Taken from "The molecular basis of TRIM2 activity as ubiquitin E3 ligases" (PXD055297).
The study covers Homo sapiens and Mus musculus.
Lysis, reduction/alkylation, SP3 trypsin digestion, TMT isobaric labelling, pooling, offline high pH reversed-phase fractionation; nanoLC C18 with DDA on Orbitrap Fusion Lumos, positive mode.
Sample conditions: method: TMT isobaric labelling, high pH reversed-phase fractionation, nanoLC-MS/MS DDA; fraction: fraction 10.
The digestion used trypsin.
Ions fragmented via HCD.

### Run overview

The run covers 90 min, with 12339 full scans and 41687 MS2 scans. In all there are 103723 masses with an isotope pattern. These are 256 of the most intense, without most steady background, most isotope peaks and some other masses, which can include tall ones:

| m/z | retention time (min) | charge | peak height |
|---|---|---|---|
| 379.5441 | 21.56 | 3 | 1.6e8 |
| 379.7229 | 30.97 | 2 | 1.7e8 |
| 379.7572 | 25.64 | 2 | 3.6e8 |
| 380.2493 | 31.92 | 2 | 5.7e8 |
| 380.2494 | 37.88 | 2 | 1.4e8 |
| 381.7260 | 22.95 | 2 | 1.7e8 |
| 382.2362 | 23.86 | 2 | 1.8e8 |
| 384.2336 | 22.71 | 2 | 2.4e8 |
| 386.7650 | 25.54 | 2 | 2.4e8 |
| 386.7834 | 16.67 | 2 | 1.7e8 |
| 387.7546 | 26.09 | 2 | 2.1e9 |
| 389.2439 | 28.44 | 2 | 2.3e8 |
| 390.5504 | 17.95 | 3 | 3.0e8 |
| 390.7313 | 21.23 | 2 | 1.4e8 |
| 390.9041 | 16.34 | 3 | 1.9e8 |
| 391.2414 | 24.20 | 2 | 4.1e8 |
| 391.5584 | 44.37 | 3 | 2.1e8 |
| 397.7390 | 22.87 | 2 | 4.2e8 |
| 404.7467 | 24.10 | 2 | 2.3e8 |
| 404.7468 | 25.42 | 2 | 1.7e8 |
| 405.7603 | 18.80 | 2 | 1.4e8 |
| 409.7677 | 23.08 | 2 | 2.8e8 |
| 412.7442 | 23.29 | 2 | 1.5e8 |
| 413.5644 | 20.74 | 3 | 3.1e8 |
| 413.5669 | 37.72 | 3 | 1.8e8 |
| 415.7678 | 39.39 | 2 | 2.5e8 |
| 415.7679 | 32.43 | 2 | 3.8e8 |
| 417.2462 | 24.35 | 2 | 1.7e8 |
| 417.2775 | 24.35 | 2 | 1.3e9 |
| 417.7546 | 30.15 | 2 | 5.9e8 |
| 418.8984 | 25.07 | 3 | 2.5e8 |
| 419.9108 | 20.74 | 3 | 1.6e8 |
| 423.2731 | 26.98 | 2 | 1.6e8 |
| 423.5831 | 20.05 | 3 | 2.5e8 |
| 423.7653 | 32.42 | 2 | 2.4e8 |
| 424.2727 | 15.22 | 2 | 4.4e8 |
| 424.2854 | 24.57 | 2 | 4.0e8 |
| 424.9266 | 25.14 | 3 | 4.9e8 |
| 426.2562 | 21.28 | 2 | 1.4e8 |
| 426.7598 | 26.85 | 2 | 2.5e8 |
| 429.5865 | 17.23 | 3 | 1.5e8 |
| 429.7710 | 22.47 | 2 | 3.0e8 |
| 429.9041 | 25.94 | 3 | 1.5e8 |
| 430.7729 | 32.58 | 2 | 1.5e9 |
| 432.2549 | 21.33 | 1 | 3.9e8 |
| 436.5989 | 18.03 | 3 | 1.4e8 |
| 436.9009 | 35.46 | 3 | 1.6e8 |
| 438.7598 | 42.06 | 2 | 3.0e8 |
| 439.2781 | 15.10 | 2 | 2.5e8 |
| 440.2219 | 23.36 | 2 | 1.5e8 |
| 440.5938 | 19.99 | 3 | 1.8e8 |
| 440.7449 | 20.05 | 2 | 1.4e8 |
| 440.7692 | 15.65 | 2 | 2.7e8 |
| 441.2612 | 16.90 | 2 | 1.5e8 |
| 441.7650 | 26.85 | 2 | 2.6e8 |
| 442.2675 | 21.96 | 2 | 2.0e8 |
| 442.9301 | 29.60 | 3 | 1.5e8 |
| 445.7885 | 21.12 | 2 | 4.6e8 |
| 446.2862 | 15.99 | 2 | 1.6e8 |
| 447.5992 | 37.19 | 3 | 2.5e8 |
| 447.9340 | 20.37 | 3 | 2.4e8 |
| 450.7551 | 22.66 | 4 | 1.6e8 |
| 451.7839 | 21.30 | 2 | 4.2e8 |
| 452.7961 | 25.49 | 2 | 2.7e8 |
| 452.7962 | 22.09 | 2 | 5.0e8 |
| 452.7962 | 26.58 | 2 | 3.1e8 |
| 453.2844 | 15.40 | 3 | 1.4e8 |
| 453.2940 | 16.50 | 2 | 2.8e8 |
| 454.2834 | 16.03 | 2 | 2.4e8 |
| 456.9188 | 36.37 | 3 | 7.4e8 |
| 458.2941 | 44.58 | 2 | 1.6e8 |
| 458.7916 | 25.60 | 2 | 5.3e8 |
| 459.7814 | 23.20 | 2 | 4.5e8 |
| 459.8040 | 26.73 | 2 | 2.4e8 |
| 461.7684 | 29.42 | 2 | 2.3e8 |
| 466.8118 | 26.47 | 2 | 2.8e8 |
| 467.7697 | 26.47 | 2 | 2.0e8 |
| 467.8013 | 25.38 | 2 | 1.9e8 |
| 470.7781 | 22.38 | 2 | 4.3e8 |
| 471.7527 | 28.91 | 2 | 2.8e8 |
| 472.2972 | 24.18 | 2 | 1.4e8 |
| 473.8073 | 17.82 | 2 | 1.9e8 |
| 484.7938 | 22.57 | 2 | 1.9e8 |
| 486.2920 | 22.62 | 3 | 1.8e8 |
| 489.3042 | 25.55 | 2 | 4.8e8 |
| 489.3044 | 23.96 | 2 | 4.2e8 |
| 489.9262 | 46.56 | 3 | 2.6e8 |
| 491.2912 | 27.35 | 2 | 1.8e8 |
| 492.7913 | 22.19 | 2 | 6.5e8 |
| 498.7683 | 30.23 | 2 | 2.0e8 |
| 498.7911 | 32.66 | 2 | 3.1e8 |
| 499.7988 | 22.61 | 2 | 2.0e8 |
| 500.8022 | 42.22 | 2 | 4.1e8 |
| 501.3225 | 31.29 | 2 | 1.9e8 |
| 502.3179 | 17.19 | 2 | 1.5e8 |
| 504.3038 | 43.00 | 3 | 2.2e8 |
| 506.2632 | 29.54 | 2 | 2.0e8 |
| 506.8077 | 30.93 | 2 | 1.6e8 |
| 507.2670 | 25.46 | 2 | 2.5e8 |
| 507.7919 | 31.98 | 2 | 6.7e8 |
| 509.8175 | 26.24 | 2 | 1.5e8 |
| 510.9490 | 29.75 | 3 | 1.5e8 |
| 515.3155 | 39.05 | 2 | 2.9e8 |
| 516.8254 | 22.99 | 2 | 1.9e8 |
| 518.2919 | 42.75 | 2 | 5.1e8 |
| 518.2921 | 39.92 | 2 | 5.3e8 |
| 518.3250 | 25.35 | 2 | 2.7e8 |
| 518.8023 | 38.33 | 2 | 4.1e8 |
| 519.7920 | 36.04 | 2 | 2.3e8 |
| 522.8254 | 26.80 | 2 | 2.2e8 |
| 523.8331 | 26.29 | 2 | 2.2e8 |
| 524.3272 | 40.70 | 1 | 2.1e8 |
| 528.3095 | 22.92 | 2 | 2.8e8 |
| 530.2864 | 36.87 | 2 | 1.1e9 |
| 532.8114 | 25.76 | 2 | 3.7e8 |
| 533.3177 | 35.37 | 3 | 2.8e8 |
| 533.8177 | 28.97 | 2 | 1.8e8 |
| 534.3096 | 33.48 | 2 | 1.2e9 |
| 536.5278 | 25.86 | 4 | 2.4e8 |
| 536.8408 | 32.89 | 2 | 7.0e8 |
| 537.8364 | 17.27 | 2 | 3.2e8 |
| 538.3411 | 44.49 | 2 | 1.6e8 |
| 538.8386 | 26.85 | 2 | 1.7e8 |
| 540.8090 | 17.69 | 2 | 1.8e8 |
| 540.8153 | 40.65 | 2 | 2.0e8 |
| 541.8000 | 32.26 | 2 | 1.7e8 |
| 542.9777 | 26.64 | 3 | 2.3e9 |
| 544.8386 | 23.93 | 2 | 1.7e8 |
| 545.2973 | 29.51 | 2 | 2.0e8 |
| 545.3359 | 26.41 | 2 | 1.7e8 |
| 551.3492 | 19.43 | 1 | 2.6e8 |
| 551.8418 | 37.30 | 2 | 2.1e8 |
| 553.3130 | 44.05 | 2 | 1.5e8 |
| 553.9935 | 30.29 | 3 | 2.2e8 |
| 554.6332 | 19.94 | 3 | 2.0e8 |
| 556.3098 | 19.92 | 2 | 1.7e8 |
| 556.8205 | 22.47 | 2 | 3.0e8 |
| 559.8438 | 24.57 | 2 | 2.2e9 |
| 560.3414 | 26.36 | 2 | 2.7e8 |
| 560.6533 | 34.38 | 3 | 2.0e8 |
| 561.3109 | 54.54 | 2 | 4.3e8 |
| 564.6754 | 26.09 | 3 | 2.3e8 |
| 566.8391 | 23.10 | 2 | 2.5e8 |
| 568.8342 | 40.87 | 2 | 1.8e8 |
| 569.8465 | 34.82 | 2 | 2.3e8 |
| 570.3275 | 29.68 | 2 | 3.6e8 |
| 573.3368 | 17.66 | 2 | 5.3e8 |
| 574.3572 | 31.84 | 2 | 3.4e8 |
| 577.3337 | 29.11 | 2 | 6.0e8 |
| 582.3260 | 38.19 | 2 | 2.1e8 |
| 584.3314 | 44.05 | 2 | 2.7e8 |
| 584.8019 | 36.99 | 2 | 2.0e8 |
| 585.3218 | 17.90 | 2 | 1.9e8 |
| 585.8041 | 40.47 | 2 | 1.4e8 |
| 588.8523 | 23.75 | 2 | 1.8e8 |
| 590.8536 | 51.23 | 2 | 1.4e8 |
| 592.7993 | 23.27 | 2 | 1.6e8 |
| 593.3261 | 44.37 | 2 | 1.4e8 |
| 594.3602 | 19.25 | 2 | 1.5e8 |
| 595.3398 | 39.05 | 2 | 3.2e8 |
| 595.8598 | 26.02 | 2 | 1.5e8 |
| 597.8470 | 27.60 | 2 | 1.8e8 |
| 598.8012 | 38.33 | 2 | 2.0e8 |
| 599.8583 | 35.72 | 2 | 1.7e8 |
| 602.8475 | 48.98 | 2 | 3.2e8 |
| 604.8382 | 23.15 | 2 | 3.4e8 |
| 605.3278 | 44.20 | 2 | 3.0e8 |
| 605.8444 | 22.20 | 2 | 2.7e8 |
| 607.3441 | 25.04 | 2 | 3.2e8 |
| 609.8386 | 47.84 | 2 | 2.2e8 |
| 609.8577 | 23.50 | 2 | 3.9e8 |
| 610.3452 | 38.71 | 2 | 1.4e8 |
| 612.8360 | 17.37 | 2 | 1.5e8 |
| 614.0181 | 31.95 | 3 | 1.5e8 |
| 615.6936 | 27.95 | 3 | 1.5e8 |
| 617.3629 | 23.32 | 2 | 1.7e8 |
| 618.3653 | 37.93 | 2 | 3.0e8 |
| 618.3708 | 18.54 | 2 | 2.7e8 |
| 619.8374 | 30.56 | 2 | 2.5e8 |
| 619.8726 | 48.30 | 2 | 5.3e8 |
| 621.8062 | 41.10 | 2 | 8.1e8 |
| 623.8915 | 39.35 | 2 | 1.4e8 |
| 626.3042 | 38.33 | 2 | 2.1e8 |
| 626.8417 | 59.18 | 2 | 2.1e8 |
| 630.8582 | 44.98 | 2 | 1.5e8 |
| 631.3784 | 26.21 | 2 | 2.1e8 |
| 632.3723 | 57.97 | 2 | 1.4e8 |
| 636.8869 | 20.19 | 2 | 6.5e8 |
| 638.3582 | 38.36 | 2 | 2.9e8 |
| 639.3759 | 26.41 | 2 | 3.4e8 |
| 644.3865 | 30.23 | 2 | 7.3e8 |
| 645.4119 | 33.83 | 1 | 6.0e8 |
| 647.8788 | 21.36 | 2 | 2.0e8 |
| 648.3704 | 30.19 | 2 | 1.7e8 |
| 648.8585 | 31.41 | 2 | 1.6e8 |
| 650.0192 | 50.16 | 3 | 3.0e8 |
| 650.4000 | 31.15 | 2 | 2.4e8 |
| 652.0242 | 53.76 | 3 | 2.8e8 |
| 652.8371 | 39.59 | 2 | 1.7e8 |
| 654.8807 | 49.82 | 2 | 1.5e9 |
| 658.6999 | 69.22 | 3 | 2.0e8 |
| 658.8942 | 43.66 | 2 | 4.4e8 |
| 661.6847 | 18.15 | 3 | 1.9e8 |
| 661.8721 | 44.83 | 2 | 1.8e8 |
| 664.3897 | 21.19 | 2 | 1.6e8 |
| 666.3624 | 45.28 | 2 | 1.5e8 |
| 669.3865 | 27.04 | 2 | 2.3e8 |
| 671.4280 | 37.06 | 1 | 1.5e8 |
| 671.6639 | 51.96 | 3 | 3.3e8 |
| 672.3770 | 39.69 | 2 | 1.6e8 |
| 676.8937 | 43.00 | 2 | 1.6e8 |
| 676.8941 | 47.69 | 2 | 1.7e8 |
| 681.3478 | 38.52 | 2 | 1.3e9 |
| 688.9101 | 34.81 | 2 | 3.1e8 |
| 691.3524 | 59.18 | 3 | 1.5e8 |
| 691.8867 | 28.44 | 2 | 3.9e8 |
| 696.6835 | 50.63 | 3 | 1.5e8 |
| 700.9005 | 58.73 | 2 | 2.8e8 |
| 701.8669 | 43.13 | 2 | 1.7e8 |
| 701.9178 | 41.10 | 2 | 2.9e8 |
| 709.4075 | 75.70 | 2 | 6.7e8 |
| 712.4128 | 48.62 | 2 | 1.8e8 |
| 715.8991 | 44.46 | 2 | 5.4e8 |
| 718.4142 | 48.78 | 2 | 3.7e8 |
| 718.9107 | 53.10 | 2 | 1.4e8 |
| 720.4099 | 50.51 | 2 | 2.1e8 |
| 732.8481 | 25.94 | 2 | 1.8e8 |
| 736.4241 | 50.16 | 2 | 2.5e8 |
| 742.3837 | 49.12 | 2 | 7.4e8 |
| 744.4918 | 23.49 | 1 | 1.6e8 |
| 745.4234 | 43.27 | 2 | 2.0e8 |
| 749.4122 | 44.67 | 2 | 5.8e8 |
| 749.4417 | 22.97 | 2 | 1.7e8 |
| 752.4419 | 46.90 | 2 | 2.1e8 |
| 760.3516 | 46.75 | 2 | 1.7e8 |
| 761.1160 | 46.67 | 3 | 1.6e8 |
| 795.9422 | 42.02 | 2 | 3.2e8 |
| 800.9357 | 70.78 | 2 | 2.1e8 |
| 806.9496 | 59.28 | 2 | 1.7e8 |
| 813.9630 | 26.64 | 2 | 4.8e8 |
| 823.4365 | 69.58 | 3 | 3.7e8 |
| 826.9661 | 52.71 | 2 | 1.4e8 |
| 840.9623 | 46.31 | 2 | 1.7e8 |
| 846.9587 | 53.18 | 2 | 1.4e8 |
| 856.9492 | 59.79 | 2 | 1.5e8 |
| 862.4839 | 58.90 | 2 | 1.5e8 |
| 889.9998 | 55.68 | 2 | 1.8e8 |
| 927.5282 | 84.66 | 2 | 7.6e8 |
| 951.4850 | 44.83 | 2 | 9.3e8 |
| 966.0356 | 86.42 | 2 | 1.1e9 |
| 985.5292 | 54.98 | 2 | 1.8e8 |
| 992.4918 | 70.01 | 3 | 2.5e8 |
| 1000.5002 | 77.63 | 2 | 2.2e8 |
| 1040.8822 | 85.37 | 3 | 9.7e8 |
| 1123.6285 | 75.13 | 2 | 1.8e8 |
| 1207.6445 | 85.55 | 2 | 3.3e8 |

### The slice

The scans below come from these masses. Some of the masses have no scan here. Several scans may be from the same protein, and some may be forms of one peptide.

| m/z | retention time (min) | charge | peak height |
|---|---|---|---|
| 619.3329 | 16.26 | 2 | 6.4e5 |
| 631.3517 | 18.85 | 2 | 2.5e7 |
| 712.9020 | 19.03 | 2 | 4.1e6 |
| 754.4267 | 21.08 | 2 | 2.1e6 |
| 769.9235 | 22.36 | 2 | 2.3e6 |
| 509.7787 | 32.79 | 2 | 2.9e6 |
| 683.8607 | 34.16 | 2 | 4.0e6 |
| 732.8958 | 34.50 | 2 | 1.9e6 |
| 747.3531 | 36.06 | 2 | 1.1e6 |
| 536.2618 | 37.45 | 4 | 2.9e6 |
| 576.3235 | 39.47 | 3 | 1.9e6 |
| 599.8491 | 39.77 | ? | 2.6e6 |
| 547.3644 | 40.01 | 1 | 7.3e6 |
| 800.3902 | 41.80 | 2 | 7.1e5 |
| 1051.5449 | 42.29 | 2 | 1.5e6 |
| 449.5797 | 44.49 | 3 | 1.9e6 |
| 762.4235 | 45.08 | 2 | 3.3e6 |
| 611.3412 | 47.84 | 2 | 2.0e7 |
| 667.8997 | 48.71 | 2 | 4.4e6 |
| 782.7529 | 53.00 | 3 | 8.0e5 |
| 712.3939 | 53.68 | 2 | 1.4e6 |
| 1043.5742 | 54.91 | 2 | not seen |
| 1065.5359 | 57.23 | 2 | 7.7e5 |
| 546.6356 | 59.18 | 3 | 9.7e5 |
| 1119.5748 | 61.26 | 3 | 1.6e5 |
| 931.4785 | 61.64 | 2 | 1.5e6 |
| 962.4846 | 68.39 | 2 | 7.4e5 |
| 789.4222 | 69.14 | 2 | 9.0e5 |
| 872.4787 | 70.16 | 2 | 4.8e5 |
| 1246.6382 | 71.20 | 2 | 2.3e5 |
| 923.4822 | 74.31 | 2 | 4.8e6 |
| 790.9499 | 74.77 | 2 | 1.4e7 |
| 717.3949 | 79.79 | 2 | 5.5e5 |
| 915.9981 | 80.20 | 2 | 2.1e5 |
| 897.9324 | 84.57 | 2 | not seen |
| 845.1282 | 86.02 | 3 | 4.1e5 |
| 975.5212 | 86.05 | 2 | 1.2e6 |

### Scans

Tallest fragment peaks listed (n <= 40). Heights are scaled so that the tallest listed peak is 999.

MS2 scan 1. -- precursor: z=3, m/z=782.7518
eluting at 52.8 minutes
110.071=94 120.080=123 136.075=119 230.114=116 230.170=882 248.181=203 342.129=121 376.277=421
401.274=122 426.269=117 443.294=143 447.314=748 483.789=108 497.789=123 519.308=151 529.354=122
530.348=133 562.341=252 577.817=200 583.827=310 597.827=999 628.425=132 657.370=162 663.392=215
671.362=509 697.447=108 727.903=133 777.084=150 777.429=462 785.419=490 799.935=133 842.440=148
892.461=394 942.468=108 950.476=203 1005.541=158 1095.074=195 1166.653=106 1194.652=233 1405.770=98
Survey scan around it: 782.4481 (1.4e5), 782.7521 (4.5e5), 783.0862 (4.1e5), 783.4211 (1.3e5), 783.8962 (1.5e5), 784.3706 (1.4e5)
Possible identities:
1. (tmt)-GRPPNVGSAEFLDNTDAK(tmt) (confidence 0.99)
Fragment annotation: y1 = 376.277; y2 = 447.314; y3 = 562.341; y4 = 663.392; y5 = 777.429; y6 = 892.461; y7 = 1005.541; b2 = 443.294; b8^2 = 497.789; b10 = 1194.652; b10^2 = 597.827; b11^2 = 671.362; b12^2 = 727.903; b13^2 = 785.419; b14^2 = 842.440; b16^2 = 950.476; b2-NH3 = 426.269; a10 = 1166.653; parent-NH3^3 = 777.084; immonium F = 120.080; cleaved tag = 230.170

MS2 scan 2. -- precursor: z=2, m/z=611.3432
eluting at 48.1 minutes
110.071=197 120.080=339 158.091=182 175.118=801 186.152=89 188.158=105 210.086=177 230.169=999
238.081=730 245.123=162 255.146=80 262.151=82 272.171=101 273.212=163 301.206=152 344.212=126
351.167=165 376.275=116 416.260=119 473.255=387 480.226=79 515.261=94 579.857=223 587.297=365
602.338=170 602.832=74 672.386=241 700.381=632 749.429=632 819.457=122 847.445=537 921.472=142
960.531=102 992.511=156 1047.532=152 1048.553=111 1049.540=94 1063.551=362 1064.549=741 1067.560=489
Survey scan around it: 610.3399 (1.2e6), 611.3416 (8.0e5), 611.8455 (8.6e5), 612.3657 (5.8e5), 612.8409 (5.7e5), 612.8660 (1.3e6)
Possible identities:
1. (tmt)-AGDGGIFISR (confidence 0.99)
Fragment annotation: y1 = 175.118; y2 = 262.151; y7 = 749.429; y9 = 921.472; b1 = 301.206; b3 = 473.255; b5 = 587.297; b6 = 700.381; b7 = 847.445; b8 = 960.531; y1-NH3 = 158.091; y2-NH3 = 245.123; a1 = 273.212; a6 = 672.386; a7 = 819.457; parent-H2O^2 = 602.338; parent-NH3^2 = 602.832; immonium F = 120.080; cleaved tag = 230.169

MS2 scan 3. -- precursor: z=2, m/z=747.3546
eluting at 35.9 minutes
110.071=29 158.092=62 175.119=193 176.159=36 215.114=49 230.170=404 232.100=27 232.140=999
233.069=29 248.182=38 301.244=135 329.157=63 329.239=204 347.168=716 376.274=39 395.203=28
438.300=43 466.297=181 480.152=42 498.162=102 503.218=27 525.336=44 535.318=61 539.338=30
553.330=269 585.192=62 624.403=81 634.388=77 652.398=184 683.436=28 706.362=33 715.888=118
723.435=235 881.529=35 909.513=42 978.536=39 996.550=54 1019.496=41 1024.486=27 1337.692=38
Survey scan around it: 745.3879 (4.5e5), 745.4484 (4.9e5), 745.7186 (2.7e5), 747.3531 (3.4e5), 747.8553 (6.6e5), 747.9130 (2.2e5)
Possible identities:
1. (tmt)-VHSVAWSC(triox)DGR (confidence 0.90)
Fragment annotation: y1 = 175.119; y2 = 232.140; y3 = 347.168; y4 = 498.162; y5 = 585.192; b1 = 329.239; b2 = 466.297; b3 = 553.330; b4 = 652.398; b5 = 723.435; b6 = 909.513; b7 = 996.550; y1-NH3 = 158.092; y2-NH3 = 215.114; y3-H2O = 329.157; y4-H2O = 480.152; b3-H2O = 535.318; b4-H2O = 634.388; b7-H2O = 978.536; a1 = 301.244; a2 = 438.300; a3 = 525.336; a4 = 624.403; int HSVA = 395.203; immonium H = 110.071; cleaved tag = 230.170

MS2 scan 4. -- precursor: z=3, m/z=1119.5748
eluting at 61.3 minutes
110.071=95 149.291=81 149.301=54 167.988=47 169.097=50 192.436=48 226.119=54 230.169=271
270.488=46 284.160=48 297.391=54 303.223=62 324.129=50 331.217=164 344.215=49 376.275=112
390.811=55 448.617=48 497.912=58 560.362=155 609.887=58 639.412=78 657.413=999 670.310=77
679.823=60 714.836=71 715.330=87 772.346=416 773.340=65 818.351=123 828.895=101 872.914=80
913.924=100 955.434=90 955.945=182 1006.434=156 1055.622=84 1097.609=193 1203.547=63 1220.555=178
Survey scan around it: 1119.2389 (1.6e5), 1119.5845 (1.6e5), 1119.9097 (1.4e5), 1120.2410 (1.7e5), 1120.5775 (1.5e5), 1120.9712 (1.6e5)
Possible identities:
1. (tmt)-TPC(cam)DDTSLTHADLSTTLVTPQSQPPSK(tmt) via the M+1 peak (confidence 0.90)
Fragment annotation: y1 = 376.275; y3 = 560.362; y4 = 657.413; y8 = 1097.609; b1 = 331.217; b5 = 818.351; b7 = 1006.434; b9 = 1220.555; b11^2 = 714.836; b12^2 = 772.346; b13^2 = 828.895; y4-H2O = 639.412; b10-H2O^2 = 670.310; b15-H2O^2 = 913.924; a1 = 303.223; int PQ = 226.119; int HAD = 324.129; immonium H = 110.071; cleaved tag = 230.169

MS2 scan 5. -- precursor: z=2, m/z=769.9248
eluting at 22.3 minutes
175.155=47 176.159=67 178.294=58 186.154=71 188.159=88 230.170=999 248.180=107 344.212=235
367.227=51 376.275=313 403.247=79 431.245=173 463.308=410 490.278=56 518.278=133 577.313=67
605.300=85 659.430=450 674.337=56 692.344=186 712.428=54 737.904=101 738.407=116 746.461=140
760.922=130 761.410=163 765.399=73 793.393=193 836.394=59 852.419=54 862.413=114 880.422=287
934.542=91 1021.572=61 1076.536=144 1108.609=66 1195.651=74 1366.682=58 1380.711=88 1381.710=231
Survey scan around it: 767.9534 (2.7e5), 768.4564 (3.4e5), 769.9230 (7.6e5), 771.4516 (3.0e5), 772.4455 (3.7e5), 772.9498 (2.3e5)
Possible identities:
1. (tmt)-NSSSSTSPVSK(tmt) (confidence 0.99)
Fragment annotation: y1 = 376.275; y2 = 463.308; y4 = 659.430; y5 = 746.461; y7 = 934.542; y8 = 1021.572; y9 = 1108.609; b1 = 344.212; b2 = 431.245; b3 = 518.278; b5 = 692.344; b6 = 793.393; b7 = 880.422; b9 = 1076.536; b5-H2O = 674.337; b7-H2O = 862.413; a2 = 403.247; a3 = 490.278; a6 = 765.399; parent-H2O^2 = 760.922; parent-NH3^2 = 761.410; cleaved tag = 230.170

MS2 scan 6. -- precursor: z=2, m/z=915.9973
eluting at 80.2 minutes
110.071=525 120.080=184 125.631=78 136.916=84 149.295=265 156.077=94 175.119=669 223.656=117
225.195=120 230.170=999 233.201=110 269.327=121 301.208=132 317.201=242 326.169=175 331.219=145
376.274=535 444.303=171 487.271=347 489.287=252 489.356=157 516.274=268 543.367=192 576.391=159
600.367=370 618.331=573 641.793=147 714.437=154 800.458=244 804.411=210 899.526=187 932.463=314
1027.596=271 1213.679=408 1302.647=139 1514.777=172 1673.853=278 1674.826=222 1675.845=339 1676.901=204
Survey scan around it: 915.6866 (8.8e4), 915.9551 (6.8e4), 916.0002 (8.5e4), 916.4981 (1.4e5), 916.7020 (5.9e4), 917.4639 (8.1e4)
Possible identities:
1. (tmt)-STAEWQVAEAAALVR (confidence 0.99)
Fragment annotation: y1 = 175.119; y8 = 800.458; y9 = 899.526; y10 = 1027.596; y11 = 1213.679; y14 = 1514.777; b1 = 317.201; b3 = 489.287; b4 = 618.331; b5 = 804.411; b6 = 932.463; b10 = 1302.647; cleaved tag = 230.170

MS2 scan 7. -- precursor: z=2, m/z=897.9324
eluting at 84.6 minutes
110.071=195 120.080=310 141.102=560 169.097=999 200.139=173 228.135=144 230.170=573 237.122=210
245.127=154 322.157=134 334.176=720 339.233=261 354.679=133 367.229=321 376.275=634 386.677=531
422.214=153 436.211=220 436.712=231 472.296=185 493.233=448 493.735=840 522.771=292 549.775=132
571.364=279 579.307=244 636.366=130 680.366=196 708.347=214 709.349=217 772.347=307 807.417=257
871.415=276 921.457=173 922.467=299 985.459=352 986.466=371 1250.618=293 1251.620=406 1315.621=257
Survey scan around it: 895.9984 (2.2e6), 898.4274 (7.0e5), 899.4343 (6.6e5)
Possible identities:
1. (tmt)-HM(ox)EEVNLTDFPAF (confidence 0.99)
Fragment annotation: y2 = 237.122; y3 = 334.176; b1 = 367.229; b4 = 772.347; b5 = 871.415; b6 = 985.459; b6^2 = 493.233; b7^2 = 549.775; b3-CH4SO = 579.307; b4-CH4SO = 708.347; b5-CH4SO = 807.417; b6-CH4SO = 921.457; b9-CH4SO = 1250.618; a1 = 339.233; immonium H = 110.071; immonium F = 120.080; cleaved tag = 230.170; b6 iso1 = 986.466; b9-CH4SO iso1 = 1251.620

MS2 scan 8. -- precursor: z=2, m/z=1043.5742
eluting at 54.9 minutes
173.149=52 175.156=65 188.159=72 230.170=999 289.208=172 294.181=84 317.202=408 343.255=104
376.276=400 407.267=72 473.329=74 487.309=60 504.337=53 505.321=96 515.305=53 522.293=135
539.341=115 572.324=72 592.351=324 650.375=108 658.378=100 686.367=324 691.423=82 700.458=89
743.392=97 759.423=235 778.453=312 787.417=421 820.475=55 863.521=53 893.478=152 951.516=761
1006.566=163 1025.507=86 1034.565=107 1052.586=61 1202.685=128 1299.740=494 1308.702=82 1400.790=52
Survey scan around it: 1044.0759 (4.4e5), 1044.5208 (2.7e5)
Possible identities:
1. (tmt)-SPTGNTPPVIDSVSEK(tmt) (confidence 0.99)
Fragment annotation: y1 = 376.276; y2 = 505.321; y3 = 592.351; y4 = 691.423; y5 = 778.453; y6 = 893.478; y7 = 1006.566; y9 = 1202.685; y10 = 1299.740; y10^2 = 650.375; y11 = 1400.790; b1 = 317.202; b3 = 515.305; b4 = 572.324; b5 = 686.367; b6 = 787.417; b11 = 1308.702; a1 = 289.208; a3 = 487.309; a5 = 658.378; a6 = 759.423; parent-H2O^2 = 1034.565; int PPV = 294.181; int PPVI = 407.267; int PPVID = 522.293; cleaved tag = 230.170

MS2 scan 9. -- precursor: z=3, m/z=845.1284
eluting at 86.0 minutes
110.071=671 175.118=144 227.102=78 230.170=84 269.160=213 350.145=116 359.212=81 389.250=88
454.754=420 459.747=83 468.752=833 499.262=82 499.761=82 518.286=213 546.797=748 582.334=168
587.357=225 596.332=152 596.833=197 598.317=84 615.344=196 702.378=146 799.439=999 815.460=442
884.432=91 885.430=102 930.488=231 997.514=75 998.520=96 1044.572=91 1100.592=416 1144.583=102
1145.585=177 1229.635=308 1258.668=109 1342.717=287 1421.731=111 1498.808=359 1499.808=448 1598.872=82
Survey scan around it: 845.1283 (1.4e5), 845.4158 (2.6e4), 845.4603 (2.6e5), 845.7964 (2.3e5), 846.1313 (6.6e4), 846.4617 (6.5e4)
Possible identities: no confident match

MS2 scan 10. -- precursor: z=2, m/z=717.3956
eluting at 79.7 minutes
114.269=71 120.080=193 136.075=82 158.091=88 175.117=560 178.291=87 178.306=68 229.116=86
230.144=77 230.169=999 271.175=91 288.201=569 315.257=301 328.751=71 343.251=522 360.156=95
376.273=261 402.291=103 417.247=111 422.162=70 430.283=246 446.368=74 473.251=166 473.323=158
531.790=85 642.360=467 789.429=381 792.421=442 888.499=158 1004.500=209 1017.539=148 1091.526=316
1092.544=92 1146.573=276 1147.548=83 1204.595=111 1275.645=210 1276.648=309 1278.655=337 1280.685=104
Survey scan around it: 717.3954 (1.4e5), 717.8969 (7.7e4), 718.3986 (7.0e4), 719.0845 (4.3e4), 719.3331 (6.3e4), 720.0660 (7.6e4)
Possible identities:
1. (tmt)-LSPDFVEELR (confidence 0.99)
Fragment annotation: y1 = 175.117; y2 = 288.201; y3 = 417.247; y6 = 792.421; y8 = 1004.500; y9 = 1091.526; b1 = 343.251; b2 = 430.283; b4 = 642.360; b5 = 789.429; b6 = 888.499; b7 = 1017.539; b8 = 1146.573; y1-NH3 = 158.091; y2-NH3 = 271.175; a1 = 315.257; a2 = 402.291; int VE = 229.116; int PDF = 360.156; immonium F = 120.080; cleaved tag = 230.169

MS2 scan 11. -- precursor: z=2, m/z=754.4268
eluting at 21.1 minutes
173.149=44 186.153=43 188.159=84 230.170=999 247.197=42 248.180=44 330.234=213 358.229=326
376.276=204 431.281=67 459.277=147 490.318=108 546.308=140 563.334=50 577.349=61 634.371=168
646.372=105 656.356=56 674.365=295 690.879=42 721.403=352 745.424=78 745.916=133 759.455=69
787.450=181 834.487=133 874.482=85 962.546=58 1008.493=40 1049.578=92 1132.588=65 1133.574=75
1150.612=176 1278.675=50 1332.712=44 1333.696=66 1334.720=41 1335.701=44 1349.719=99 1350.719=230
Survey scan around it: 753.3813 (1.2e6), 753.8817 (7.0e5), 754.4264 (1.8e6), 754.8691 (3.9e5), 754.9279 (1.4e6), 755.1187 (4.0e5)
Possible identities:
1. (tmt)-QTSQISGSNK(tmt) (confidence 0.99)
Fragment annotation: y1 = 376.276; y2 = 490.318; y3 = 577.349; y4 = 634.371; y5 = 721.403; y6 = 834.487; y7 = 962.546; y8 = 1049.578; b1 = 358.229; b2 = 459.277; b3 = 546.308; b4 = 674.365; b5 = 787.450; b6 = 874.482; b9 = 1132.588; b4-H2O = 656.356; a1 = 330.234; a2 = 431.281; a4 = 646.372; a5 = 759.455; parent-H2O^2 = 745.424; parent-NH3^2 = 745.916; cleaved tag = 230.170

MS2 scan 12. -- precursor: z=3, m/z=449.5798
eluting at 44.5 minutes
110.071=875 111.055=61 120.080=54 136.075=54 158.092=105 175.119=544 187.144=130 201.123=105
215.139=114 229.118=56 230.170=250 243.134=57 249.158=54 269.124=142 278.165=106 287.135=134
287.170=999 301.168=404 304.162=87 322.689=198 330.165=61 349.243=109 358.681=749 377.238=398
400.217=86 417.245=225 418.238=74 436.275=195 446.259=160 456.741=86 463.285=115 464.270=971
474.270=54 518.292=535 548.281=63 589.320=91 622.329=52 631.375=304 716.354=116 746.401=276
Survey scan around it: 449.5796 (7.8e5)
Possible identities:
1. (tmt)-FSHDLTLER (confidence 0.99)
Fragment annotation: y1 = 175.119; y2 = 304.162; y3 = 417.245; y4 = 518.292; y5 = 631.375; y6 = 746.401; b1 = 377.238; b2 = 464.270; b3^2 = 301.168; b4 = 716.354; b4^2 = 358.681; y1-NH3 = 158.092; y2-NH3 = 287.135; y3-NH3 = 400.217; b2-H2O = 446.259; b6-H2O^2 = 456.741; a1 = 349.243; a2 = 436.275; int LT-CO = 187.144; int DL-CO = 201.123; int LT = 215.139; int DL = 229.118; int LE = 243.134; int DLT = 330.165; immonium H = 110.071; immonium F = 120.080; cleaved tag = 230.170

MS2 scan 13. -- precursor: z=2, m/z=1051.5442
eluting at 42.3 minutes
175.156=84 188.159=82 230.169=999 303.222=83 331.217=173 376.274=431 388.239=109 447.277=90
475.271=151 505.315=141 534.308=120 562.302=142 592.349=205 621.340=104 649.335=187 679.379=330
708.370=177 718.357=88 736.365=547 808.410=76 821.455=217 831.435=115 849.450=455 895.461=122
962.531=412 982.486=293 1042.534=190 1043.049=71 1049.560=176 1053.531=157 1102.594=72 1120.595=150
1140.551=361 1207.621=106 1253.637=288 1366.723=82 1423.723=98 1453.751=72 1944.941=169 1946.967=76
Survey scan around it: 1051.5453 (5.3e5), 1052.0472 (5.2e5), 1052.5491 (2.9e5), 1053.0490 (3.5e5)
Possible identities:
1. (tmt)-TGSSSSILSASSESSEK(tmt) (confidence 0.99)
Fragment annotation: y1 = 376.274; y2 = 505.315; y3 = 592.349; y4 = 679.379; y5 = 808.410; y6 = 895.461; y7 = 982.486; y8 = 1053.531; y9 = 1140.551; y10 = 1253.637; y11 = 1366.723; y12 = 1453.751; b1 = 331.217; b2 = 388.239; b3 = 475.271; b4 = 562.302; b5 = 649.335; b6 = 736.365; b7 = 849.450; b8 = 962.531; b9 = 1049.560; b10 = 1120.595; b11 = 1207.621; b13 = 1423.723; b6-H2O = 718.357; b7-H2O = 831.435; b10-H2O = 1102.594; a1 = 303.222; a3 = 447.277; a4 = 534.308; a5 = 621.340; a6 = 708.370; a7 = 821.455; parent-H2O^2 = 1042.534; cleaved tag = 230.169

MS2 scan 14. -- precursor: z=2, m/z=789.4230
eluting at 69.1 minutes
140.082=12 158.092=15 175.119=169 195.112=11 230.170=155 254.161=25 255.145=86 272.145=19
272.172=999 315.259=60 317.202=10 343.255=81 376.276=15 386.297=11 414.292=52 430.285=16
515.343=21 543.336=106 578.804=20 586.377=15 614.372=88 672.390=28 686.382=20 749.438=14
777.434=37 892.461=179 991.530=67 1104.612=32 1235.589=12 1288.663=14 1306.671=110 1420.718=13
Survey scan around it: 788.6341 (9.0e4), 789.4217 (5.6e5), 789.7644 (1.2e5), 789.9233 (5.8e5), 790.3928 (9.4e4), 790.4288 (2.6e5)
Possible identities:
1. (tmt)-IAEAYDVLSDPR (confidence 0.99)
Fragment annotation: y1 = 175.119; y2 = 272.172; y6 = 686.382; y11 = 1235.589; b1 = 343.255; b2 = 414.292; b3 = 543.336; b4 = 614.372; b5 = 777.434; b6 = 892.461; b7 = 991.530; b8 = 1104.612; b10 = 1306.671; y1-NH3 = 158.092; y2-H2O = 254.161; y2-NH3 = 255.145; b10-H2O = 1288.663; a1 = 315.259; a2 = 386.297; a3 = 515.343; a4 = 586.377; a5 = 749.438; cleaved tag = 230.170

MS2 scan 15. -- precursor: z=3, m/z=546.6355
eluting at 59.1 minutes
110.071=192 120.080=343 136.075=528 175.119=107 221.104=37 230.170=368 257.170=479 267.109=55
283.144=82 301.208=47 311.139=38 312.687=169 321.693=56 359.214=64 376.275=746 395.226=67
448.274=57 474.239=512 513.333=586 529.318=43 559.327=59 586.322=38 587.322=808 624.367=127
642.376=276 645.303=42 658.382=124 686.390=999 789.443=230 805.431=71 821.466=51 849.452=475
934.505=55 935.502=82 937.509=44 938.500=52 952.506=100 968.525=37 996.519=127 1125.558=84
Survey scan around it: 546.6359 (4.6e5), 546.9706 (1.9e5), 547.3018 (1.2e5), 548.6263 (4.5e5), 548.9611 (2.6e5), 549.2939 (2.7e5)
Possible identities:
1. (tmt)-EDLVYFEHK(tmt) (confidence 0.99)
Fragment annotation: y1 = 376.275; y2 = 513.333; y2^2 = 257.170; y3 = 642.376; y3^2 = 321.693; y4 = 789.443; y4^2 = 395.226; y5 = 952.506; b1 = 359.214; b2 = 474.239; b3 = 587.322; b4 = 686.390; b5 = 849.452; b6 = 996.519; b7 = 1125.558; y3-H2O = 624.367; y3-H2O^2 = 312.687; y5-H2O = 934.505; a3 = 559.327; a6 = 968.525; int EH = 267.109; int YF-CO = 283.144; int YF = 311.139; immonium H = 110.071; immonium F = 120.080; immonium Y = 136.075; cleaved tag = 230.170

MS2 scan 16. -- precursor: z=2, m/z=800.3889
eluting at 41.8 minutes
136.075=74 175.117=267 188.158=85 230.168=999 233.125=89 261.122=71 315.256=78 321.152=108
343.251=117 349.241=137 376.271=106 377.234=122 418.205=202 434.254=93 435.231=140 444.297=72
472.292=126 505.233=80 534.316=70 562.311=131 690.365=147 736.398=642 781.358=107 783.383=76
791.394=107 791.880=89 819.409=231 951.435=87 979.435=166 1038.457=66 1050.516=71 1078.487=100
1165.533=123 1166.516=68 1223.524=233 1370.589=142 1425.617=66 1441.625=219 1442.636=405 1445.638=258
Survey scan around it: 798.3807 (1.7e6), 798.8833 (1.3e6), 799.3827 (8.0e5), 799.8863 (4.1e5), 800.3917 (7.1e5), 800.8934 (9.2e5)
Possible identities:
1. (tmt)-FGQQEC(cam)VSPYR (confidence 0.99)
Fragment annotation: y1 = 175.117; y3 = 435.231; y6 = 781.358; y8 = 1038.457; y9 = 1166.516; y10 = 1223.524; b1 = 377.234; b2 = 434.254; b3 = 562.311; b4 = 690.365; b5 = 819.409; b6 = 979.435; b7 = 1078.487; b8 = 1165.533; y2-NH3 = 321.152; y3-NH3 = 418.205; y4-NH3 = 505.233; a1 = 349.241; a3 = 534.316; a7 = 1050.516; parent-NH3^2 = 791.880; int PY-CO = 233.125; int PY = 261.122; immonium Y = 136.075; cleaved tag = 230.168

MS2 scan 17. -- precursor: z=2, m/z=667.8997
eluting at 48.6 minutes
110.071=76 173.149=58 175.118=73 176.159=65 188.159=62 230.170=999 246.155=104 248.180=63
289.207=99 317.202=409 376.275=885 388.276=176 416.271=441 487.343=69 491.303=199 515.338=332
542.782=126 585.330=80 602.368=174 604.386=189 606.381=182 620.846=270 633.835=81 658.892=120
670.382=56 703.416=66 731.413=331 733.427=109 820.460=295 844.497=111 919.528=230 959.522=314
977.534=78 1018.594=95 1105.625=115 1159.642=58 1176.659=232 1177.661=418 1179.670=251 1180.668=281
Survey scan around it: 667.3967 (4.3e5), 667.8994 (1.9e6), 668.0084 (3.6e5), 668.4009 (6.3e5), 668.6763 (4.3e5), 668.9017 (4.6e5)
Possible identities:
1. (tmt)-SVVSEIDK(tmt) (confidence 0.99)
Fragment annotation: y1 = 376.275; y2 = 491.303; y3 = 604.386; y4 = 733.427; y5 = 820.460; y6 = 919.528; y7 = 1018.594; b1 = 317.202; b2 = 416.271; b3 = 515.338; b4 = 602.368; b5 = 731.413; b6 = 844.497; b7 = 959.522; a1 = 289.207; a2 = 388.276; a3 = 487.343; a5 = 703.416; parent-H2O^2 = 658.892; cleaved tag = 230.170

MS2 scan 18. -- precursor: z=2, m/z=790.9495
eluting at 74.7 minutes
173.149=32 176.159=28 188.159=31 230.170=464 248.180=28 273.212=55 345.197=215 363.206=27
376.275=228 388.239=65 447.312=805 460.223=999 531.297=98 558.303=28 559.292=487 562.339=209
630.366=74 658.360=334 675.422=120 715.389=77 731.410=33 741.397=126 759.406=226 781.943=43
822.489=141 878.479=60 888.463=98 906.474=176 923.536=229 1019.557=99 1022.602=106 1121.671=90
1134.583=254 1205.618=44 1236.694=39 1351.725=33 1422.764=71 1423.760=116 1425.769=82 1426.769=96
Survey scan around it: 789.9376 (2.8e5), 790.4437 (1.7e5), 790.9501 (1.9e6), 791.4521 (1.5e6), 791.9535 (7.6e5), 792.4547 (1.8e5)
Possible identities:
1. (tmt)-DDVVTFIDAK(tmt) (confidence 0.99)
Fragment annotation: y1 = 376.275; y2 = 447.312; y3 = 562.339; y4 = 675.422; y5 = 822.489; y6 = 923.536; y7 = 1022.602; y8 = 1121.671; y9 = 1236.694; b1 = 345.197; b2 = 460.223; b3 = 559.292; b4 = 658.360; b5 = 759.406; b6 = 906.474; b7 = 1019.557; b8 = 1134.583; b9 = 1205.618; b5-H2O = 741.397; b6-H2O = 888.463; a3 = 531.297; a4 = 630.366; a5 = 731.410; a6 = 878.479; parent-H2O^2 = 781.943; cleaved tag = 230.170

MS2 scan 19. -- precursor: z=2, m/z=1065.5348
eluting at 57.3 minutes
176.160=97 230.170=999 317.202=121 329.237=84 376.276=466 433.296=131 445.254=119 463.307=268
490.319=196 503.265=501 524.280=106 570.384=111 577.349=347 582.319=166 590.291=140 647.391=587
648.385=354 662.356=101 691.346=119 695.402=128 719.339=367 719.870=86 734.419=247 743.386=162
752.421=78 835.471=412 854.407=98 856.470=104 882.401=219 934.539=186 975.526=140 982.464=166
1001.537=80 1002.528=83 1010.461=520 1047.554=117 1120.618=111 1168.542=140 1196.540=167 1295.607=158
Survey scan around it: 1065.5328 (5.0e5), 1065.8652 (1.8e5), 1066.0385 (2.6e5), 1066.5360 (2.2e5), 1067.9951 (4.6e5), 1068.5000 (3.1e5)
Possible identities:
1. (tmt)-SADSEYQWVTSPSSK(tmt) (confidence 0.90)
Fragment annotation: y1 = 376.276; y2 = 463.307; y4 = 647.391; y5 = 734.419; y6 = 835.471; y7 = 934.539; y8 = 1120.618; b1 = 317.202; b3 = 503.265; b4 = 590.291; b5 = 719.339; b6 = 882.401; b7 = 1010.461; b8 = 1196.540; b9 = 1295.607; a5 = 691.346; a6 = 854.407; a7 = 982.464; a8 = 1168.542; cleaved tag = 230.170

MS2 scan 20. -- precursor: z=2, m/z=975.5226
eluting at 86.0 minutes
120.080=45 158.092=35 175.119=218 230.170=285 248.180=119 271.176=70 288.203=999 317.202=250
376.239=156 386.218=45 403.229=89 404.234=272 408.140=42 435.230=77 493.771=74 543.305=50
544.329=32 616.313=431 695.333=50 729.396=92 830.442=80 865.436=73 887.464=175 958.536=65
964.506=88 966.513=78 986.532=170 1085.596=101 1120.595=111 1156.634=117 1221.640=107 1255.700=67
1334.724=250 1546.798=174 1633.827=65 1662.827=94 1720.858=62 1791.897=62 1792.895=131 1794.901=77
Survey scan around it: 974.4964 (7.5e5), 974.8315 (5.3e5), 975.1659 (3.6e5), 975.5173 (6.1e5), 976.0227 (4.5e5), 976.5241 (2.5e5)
Possible identities:
1. (tmt)-SSPDLTGVVAVYEDLR (confidence 0.99)
Fragment annotation: y1 = 175.119; y2 = 288.203; y3 = 403.229; y5 = 695.333; y7 = 865.436; y8 = 964.506; y10 = 1120.595; y11 = 1221.640; y12 = 1334.724; y14 = 1546.798; y15 = 1633.827; b1 = 317.202; b2 = 404.234; b4 = 616.313; b5 = 729.396; b6 = 830.442; b7 = 887.464; b8 = 986.532; b9 = 1085.596; b10 = 1156.634; b11 = 1255.700; b14 = 1662.827; y1-NH3 = 158.092; y2-NH3 = 271.176; b2-H2O = 386.218; a2 = 376.239; a8 = 958.536; parent-H2O^2 = 966.513; int YED = 408.140; cleaved tag = 230.170

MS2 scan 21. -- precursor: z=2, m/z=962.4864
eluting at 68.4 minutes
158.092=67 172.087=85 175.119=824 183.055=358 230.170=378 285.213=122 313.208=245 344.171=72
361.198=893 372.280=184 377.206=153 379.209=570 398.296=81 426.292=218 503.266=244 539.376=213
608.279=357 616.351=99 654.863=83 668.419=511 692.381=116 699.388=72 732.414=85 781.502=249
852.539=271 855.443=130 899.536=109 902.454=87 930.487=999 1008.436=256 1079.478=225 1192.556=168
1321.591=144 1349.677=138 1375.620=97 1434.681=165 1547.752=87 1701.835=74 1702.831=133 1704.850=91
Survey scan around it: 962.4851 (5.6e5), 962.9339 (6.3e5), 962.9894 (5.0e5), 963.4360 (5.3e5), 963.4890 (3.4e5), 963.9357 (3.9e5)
Possible identities:
1. (tmt)-M(ox)ILEIAPTSDNDFGR (confidence 0.99)
Fragment annotation: y1 = 175.119; y3 = 379.209; y5 = 608.279; y9 = 1008.436; y10 = 1079.478; y11 = 1192.556; y12 = 1321.591; y13 = 1434.681; y14 = 1547.752; b1 = 377.206; b4 = 732.414; y1-NH3 = 158.092; y3-H2O = 361.198; b2-CH4SO = 426.292; b3-CH4SO = 539.376; b4-CH4SO = 668.419; b5-CH4SO = 781.502; b6-CH4SO = 852.539; parent-CH4SO^2 = 930.487; cleaved tag = 230.170

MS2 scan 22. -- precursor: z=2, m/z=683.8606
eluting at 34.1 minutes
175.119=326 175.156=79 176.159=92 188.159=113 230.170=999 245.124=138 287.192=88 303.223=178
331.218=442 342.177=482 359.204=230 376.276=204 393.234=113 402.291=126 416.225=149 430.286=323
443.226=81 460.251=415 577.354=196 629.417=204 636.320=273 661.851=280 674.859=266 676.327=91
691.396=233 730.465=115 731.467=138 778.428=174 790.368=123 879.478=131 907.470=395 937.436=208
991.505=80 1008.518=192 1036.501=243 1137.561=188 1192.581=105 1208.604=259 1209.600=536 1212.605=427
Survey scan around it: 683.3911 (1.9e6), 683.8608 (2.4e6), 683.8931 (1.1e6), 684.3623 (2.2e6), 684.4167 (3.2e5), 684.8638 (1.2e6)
Possible identities:
1. (tmt)-TVFNSETPSR (confidence 0.99)
Fragment annotation: y1 = 175.119; y3 = 359.204; y4 = 460.251; y6 = 676.327; y7 = 790.368; y8 = 937.436; y9 = 1036.501; b1 = 331.218; b2 = 430.286; b3 = 577.354; b4 = 691.396; b5 = 778.428; b6 = 907.470; b7 = 1008.518; y2-NH3 = 245.124; y3-NH3 = 342.177; y4-NH3 = 443.226; a1 = 303.223; a2 = 402.291; a6 = 879.478; parent-H2O^2 = 674.859; cleaved tag = 230.170

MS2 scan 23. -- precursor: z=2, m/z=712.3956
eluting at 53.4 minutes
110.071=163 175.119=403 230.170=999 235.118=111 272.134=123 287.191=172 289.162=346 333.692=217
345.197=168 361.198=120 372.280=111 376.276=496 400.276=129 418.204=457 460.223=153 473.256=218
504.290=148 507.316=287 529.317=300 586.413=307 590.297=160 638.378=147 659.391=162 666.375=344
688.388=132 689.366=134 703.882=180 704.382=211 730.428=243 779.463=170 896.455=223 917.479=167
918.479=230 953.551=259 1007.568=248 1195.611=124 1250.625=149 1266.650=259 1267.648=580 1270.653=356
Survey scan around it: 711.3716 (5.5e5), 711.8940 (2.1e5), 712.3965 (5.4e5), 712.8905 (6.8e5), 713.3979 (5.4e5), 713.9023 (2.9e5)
Possible identities:
1. (tmt)-DSSAVLDMK(tmt) (confidence 0.99)
Fragment annotation: y1 = 376.276; y2 = 507.316; b1 = 345.197; b4 = 590.297; b5 = 689.366; b7 = 917.479; parent-NH3^2 = 703.882; cleaved tag = 230.170; parent-NH3^2 iso1 = 704.382

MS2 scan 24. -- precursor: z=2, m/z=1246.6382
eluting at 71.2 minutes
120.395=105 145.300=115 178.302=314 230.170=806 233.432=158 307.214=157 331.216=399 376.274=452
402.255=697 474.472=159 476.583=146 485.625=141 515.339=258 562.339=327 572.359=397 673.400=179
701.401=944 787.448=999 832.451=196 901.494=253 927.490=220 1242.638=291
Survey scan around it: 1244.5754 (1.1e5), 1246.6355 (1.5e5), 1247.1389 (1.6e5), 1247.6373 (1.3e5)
Possible identities:
1. (tmt)-TAIGEPESIDWYNPQGEK(tmt) (confidence 0.99)
Fragment annotation: y1 = 376.274; y3 = 562.339; y5 = 787.448; y6 = 901.494; b1 = 331.216; b2 = 402.255; b3 = 515.339; b4 = 572.359; b5 = 701.401; b7 = 927.490; b10 = 1242.638; cleaved tag = 230.170

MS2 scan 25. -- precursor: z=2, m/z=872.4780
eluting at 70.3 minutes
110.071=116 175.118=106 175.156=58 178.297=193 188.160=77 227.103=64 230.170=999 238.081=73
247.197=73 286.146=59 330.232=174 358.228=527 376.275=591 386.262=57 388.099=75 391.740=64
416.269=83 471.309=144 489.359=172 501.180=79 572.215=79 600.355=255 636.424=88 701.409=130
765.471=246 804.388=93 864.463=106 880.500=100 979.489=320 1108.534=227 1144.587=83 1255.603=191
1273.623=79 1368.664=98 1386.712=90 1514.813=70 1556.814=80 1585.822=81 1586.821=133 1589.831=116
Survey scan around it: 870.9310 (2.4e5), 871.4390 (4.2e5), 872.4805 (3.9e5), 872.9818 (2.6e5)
Possible identities:
1. (tmt)-QLETYDEFIK(tmt) (confidence 0.99)
Fragment annotation: y1 = 376.275; y2 = 489.359; y3 = 636.424; y4 = 765.471; y5 = 880.500; b1 = 358.228; b2 = 471.309; b3 = 600.355; b4 = 701.409; b5 = 864.463; b6 = 979.489; b7 = 1108.534; b8 = 1255.603; a1 = 330.232; cleaved tag = 230.170

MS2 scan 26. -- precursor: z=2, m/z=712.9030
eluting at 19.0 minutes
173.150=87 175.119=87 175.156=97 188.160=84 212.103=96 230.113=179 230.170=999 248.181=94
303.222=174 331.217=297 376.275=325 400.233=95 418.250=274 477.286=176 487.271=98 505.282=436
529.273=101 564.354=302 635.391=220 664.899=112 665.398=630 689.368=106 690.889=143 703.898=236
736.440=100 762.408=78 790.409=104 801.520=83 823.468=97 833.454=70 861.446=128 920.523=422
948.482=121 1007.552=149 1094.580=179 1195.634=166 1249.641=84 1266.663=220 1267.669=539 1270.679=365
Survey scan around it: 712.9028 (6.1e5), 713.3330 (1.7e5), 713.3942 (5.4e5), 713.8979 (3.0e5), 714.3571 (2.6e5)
Possible identities:
1. (tmt)-TSSPSTASTK(tmt) (confidence 0.99)
Fragment annotation: y1 = 376.275; y3 = 564.354; y4 = 635.391; y5 = 736.440; y6 = 823.468; y7 = 920.523; y8 = 1007.552; y9 = 1094.580; b1 = 331.217; b2 = 418.250; b3 = 505.282; b5 = 689.368; b6 = 790.409; b7 = 861.446; b8 = 948.482; b2-H2O = 400.233; b3-H2O = 487.271; a1 = 303.222; a3 = 477.286; a7 = 833.454; parent-H2O^2 = 703.898; cleaved tag = 230.170

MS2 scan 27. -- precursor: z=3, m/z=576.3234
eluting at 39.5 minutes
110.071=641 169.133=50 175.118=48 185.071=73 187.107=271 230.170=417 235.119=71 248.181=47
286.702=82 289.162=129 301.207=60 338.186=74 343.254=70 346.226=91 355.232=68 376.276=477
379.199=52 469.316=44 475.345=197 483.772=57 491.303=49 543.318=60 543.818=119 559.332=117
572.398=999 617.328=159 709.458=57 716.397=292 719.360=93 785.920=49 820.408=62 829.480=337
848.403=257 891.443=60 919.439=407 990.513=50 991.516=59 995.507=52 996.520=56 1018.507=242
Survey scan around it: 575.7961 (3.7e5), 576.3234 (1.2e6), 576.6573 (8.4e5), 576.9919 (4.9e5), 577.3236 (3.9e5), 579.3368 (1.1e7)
Possible identities:
1. (tmt)-ISEC(cam)EAVHPVK(tmt) (confidence 0.99)
Fragment annotation: y1 = 376.276; y2 = 475.345; y3 = 572.398; y3^2 = 286.702; y4 = 709.458; y4^2 = 355.232; b1 = 343.254; b3 = 559.332; b4 = 719.360; b5 = 848.403; b6 = 919.439; b7 = 1018.507; a5 = 820.408; a6 = 891.443; a7 = 990.513; int HP = 235.119; immonium H = 110.071; cleaved tag = 230.170; a7 iso1 = 991.516

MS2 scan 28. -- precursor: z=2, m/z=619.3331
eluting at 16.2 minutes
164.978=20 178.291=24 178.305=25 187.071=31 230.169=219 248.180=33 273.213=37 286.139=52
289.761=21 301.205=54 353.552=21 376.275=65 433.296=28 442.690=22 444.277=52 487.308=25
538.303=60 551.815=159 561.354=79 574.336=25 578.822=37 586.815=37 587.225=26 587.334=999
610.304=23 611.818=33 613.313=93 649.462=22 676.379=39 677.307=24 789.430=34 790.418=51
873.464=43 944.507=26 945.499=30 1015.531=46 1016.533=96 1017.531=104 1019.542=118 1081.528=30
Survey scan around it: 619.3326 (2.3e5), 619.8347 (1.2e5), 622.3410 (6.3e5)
Possible identities:
1. (tmt)-AM(ox)NDQGK(tmt) (confidence 0.90)
Fragment annotation: y1 = 376.275; y2 = 433.296; y3 = 561.354; y4 = 676.379; y5 = 790.418; b1 = 301.205; b4 = 677.307; y6-CH4SO = 873.464; b4-CH4SO = 613.313; a1 = 273.213; parent-CH4SO^2 = 587.334; cleaved tag = 230.169

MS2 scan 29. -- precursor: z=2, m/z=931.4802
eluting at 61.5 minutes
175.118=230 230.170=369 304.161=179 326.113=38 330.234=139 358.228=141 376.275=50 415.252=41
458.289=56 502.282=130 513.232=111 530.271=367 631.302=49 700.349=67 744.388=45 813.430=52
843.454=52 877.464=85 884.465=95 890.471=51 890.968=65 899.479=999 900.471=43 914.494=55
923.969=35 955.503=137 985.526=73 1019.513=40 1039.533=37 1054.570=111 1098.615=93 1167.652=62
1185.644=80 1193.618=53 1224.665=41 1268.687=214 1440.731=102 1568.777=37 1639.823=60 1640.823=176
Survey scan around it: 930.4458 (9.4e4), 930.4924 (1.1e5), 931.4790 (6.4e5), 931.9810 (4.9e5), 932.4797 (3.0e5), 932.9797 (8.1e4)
Possible identities:
1. (tmt)-QGDM(ox)SLAAVLTPEER (confidence 0.99)
Fragment annotation: y1 = 175.118; y2 = 304.161; y5 = 631.302; y6 = 744.388; y7 = 843.454; y8 = 914.494; y9 = 985.526; y10 = 1098.615; y11 = 1185.644; b1 = 358.228; b2 = 415.252; b3 = 530.271; y4-NH3 = 513.232; y12-CH4SO = 1268.687; y14-CH4SO = 1440.731; b5-CH4SO = 700.349; b6-CH4SO = 813.430; b7-CH4SO = 884.465; b8-CH4SO = 955.503; b9-CH4SO = 1054.570; b10-CH4SO = 1167.652; a1 = 330.234; a3 = 502.282; parent-CH4SO^2 = 899.479; cleaved tag = 230.170

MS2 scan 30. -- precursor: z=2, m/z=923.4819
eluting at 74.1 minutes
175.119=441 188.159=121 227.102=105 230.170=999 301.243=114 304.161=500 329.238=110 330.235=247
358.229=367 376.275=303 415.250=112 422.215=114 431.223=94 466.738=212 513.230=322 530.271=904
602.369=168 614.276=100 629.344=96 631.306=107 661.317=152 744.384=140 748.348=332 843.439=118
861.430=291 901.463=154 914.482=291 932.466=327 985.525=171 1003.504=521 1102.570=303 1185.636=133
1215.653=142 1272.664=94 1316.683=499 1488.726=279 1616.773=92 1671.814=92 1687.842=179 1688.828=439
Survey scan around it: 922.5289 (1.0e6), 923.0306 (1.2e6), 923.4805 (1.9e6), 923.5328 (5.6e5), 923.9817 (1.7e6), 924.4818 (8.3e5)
Against scan 29, the neutral mass is about 16.00 Da lighter. Shared peaks include scan 29's b3, y1, y2, y5, y6, y8, y9 and y11.
Possible identities:
1. (tmt)-QGDMSLAAVLTPEER (confidence 0.99)
Fragment annotation: y1 = 175.119; y2 = 304.161; y5 = 631.306; y6 = 744.384; y8 = 914.482; y9 = 985.525; y11 = 1185.636; y14 = 1488.726; b1 = 358.229; b2 = 415.250; b3 = 530.271; b4 = 661.317; b5 = 748.348; b6 = 861.430; b7 = 932.466; b8 = 1003.504; b9 = 1102.570; b10 = 1215.653; b11 = 1316.683; b14 = 1671.814; y4-NH3 = 513.230; y5-NH3 = 614.276; b6-H2O = 843.439; a1 = 330.235; int PE = 227.102; cleaved tag = 230.170

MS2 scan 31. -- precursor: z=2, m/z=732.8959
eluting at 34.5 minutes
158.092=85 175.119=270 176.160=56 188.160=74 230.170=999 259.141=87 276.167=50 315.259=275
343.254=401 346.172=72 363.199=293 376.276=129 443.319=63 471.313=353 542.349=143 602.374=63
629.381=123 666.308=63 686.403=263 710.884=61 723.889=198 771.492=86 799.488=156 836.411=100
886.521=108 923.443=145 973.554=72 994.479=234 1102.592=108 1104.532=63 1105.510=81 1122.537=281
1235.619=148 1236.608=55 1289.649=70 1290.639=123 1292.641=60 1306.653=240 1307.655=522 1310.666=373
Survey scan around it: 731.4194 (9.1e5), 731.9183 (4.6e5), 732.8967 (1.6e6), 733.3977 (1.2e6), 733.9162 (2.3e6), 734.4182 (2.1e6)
Possible identities:
1. (tmt)-LQASGLSSESTR (confidence 0.99)
Fragment annotation: y1 = 175.119; y2 = 276.167; y3 = 363.199; y6 = 666.308; y8 = 836.411; y9 = 923.443; y10 = 994.479; y11 = 1122.537; b1 = 343.254; b2 = 471.313; b3 = 542.349; b4 = 629.381; b5 = 686.403; b6 = 799.488; b7 = 886.521; b8 = 973.554; b9 = 1102.592; y1-NH3 = 158.092; y2-NH3 = 259.141; y3-NH3 = 346.172; y11-H2O = 1104.532; y11-NH3 = 1105.510; a1 = 315.259; a2 = 443.319; a6 = 771.492; parent-H2O^2 = 723.889; cleaved tag = 230.170

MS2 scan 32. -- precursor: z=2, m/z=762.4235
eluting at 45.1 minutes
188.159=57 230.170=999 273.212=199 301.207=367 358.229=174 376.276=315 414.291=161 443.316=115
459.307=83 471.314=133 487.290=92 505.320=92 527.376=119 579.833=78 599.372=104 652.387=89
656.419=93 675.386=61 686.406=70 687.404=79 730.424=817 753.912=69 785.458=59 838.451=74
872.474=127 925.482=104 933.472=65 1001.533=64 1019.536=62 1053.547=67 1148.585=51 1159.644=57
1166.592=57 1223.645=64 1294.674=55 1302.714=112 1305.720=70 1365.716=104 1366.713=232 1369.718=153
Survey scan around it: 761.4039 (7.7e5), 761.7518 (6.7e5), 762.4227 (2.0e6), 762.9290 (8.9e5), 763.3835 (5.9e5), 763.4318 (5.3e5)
Possible identities:
1. (tmt)-AGIQSGEFEK(tmt) (confidence 0.99)
Fragment annotation: y1 = 376.276; y2 = 505.320; y3 = 652.387; y5 = 838.451; y6 = 925.482; y7 = 1053.547; y9 = 1223.645; b1 = 301.207; b2 = 358.229; b3 = 471.314; b4 = 599.372; b5 = 686.406; b7 = 872.474; b8 = 1019.536; b9 = 1148.585; b8-H2O = 1001.533; a1 = 273.212; a3 = 443.316; parent-NH3^2 = 753.912; cleaved tag = 230.170

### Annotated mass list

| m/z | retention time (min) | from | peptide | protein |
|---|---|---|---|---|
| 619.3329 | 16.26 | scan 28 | (tmt)-AM(ox)NDQGK(tmt) | Ptges2 |
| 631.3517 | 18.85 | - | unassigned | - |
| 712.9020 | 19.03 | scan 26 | (tmt)-TSSPSTASTK(tmt) | Apc |
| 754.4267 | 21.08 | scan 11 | (tmt)-QTSQISGSNK(tmt) | Apc |
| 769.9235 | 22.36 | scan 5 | (tmt)-NSSSSTSPVSK(tmt) | Apc |
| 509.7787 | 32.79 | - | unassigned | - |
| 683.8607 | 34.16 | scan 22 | (tmt)-TVFNSETPSR | Tom1 |
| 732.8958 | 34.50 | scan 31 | (tmt)-LQASGLSSESTR | Apc |
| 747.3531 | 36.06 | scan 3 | (tmt)-VHSVAWSC(triox)DGR | Thoc3 |
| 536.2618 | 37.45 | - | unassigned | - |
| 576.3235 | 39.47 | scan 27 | (tmt)-ISEC(cam)EAVHPVK(tmt) | Mlycd |
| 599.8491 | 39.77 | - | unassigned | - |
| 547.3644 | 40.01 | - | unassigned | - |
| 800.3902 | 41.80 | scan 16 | (tmt)-FGQQEC(cam)VSPYR | Apc |
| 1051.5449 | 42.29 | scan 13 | (tmt)-TGSSSSILSASSESSEK(tmt) | Apc |
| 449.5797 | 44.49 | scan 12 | (tmt)-FSHDLTLER | Zc3h15 |
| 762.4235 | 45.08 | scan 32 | (tmt)-AGIQSGEFEK(tmt) | Apc |
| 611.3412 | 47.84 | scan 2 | (tmt)-AGDGGIFISR | Scrib |
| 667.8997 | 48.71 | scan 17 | (tmt)-SVVSEIDK(tmt) | Baz2b |
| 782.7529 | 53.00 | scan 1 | (tmt)-GRPPNVGSAEFLDNTDAK(tmt) | Baz2b |
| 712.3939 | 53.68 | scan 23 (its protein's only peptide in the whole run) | (tmt)-DSSAVLDMK(tmt) | Dph7 (rests on one peptide) |
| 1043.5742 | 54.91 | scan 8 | (tmt)-SPTGNTPPVIDSVSEK(tmt) | Apc |
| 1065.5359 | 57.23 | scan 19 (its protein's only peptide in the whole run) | (tmt)-SADSEYQWVTSPSSK(tmt) | Cep78 (rests on one peptide) |
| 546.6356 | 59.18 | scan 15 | (tmt)-EDLVYFEHK(tmt) | Baz2b |
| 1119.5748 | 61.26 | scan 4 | (tmt)-TPC(cam)DDTSLTHADLSTTLVTPQSQPPSK(tmt) via the M+1 peak | Baz2b |
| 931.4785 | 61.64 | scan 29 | (tmt)-QGDM(ox)SLAAVLTPEER | Epm2aip1 |
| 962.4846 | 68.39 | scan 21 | (tmt)-M(ox)ILEIAPTSDNDFGR | Ncam2 |
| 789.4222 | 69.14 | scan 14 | (tmt)-IAEAYDVLSDPR | Dnajb1 |
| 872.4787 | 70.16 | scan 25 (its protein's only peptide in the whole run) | (tmt)-QLETYDEFIK(tmt) | Cep350 (rests on one peptide) |
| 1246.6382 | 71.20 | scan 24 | (tmt)-TAIGEPESIDWYNPQGEK(tmt) | Ncam2 |
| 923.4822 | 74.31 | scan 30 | (tmt)-QGDMSLAAVLTPEER | Epm2aip1 |
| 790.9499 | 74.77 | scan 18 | (tmt)-DDVVTFIDAK(tmt) | Thoc3 |
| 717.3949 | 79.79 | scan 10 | (tmt)-LSPDFVEELR | a variant or close relative of Scrib |
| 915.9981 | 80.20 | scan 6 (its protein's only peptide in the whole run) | (tmt)-STAEWQVAEAAALVR | Gtpbp6 (rests on one peptide) |
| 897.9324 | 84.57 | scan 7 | (tmt)-HM(ox)EEVNLTDFPAF | Epm2aip1 |
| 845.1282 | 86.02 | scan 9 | unassigned | - |
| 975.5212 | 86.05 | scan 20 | (tmt)-SSPDLTGVVAVYEDLR | Tom1 |

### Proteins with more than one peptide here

- Scans 1, 4, 15 and 17: 4 peptides of Bromodomain adjacent to zinc finger domain protein 2B (Baz2b, A2AUY4). These scans cover residues 784-801, 1143-1150, 1484-1510 and 1750-1758 of its 2123 residues.
- Scans 2 and 10: 2 peptides of Protein scribble homolog (Scrib, Q80U72) or of its close relatives.
- Scans 3 and 18: 2 peptides of THO complex subunit 3 (Thoc3, Q8VE80). These scans cover residues 58-68 and 162-171 of its 351 residues.
- Scans 5, 8, 11, 13, 16, 26, 31 and 32: 8 peptides of Adenomatous polyposis coli protein (Apc, Q61315). These scans cover residues 1091-1101, 1335-1346, 1675-1684, 2238-2248, 2288-2297, 2348-2357, 2567-2583 and 2674-2689 of its 2845 residues.
- Scans 7, 29 and 30: 2 peptides of EPM2A-interacting protein 1 (Epm2aip1, Q8VEH5). These scans cover residues 83-97 and 426-438 of its 606 residues.
- Scans 20 and 22: 2 peptides of Target of Myb1 membrane trafficking protein (Tom1, O88746). These scans cover residues 130-145 and 168-177 of its 492 residues.
- Scans 21 and 24: 2 peptides of Neural cell adhesion molecule 2 (Ncam2, O35136). These scans cover residues 43-60 and 458-472 of its 837 residues.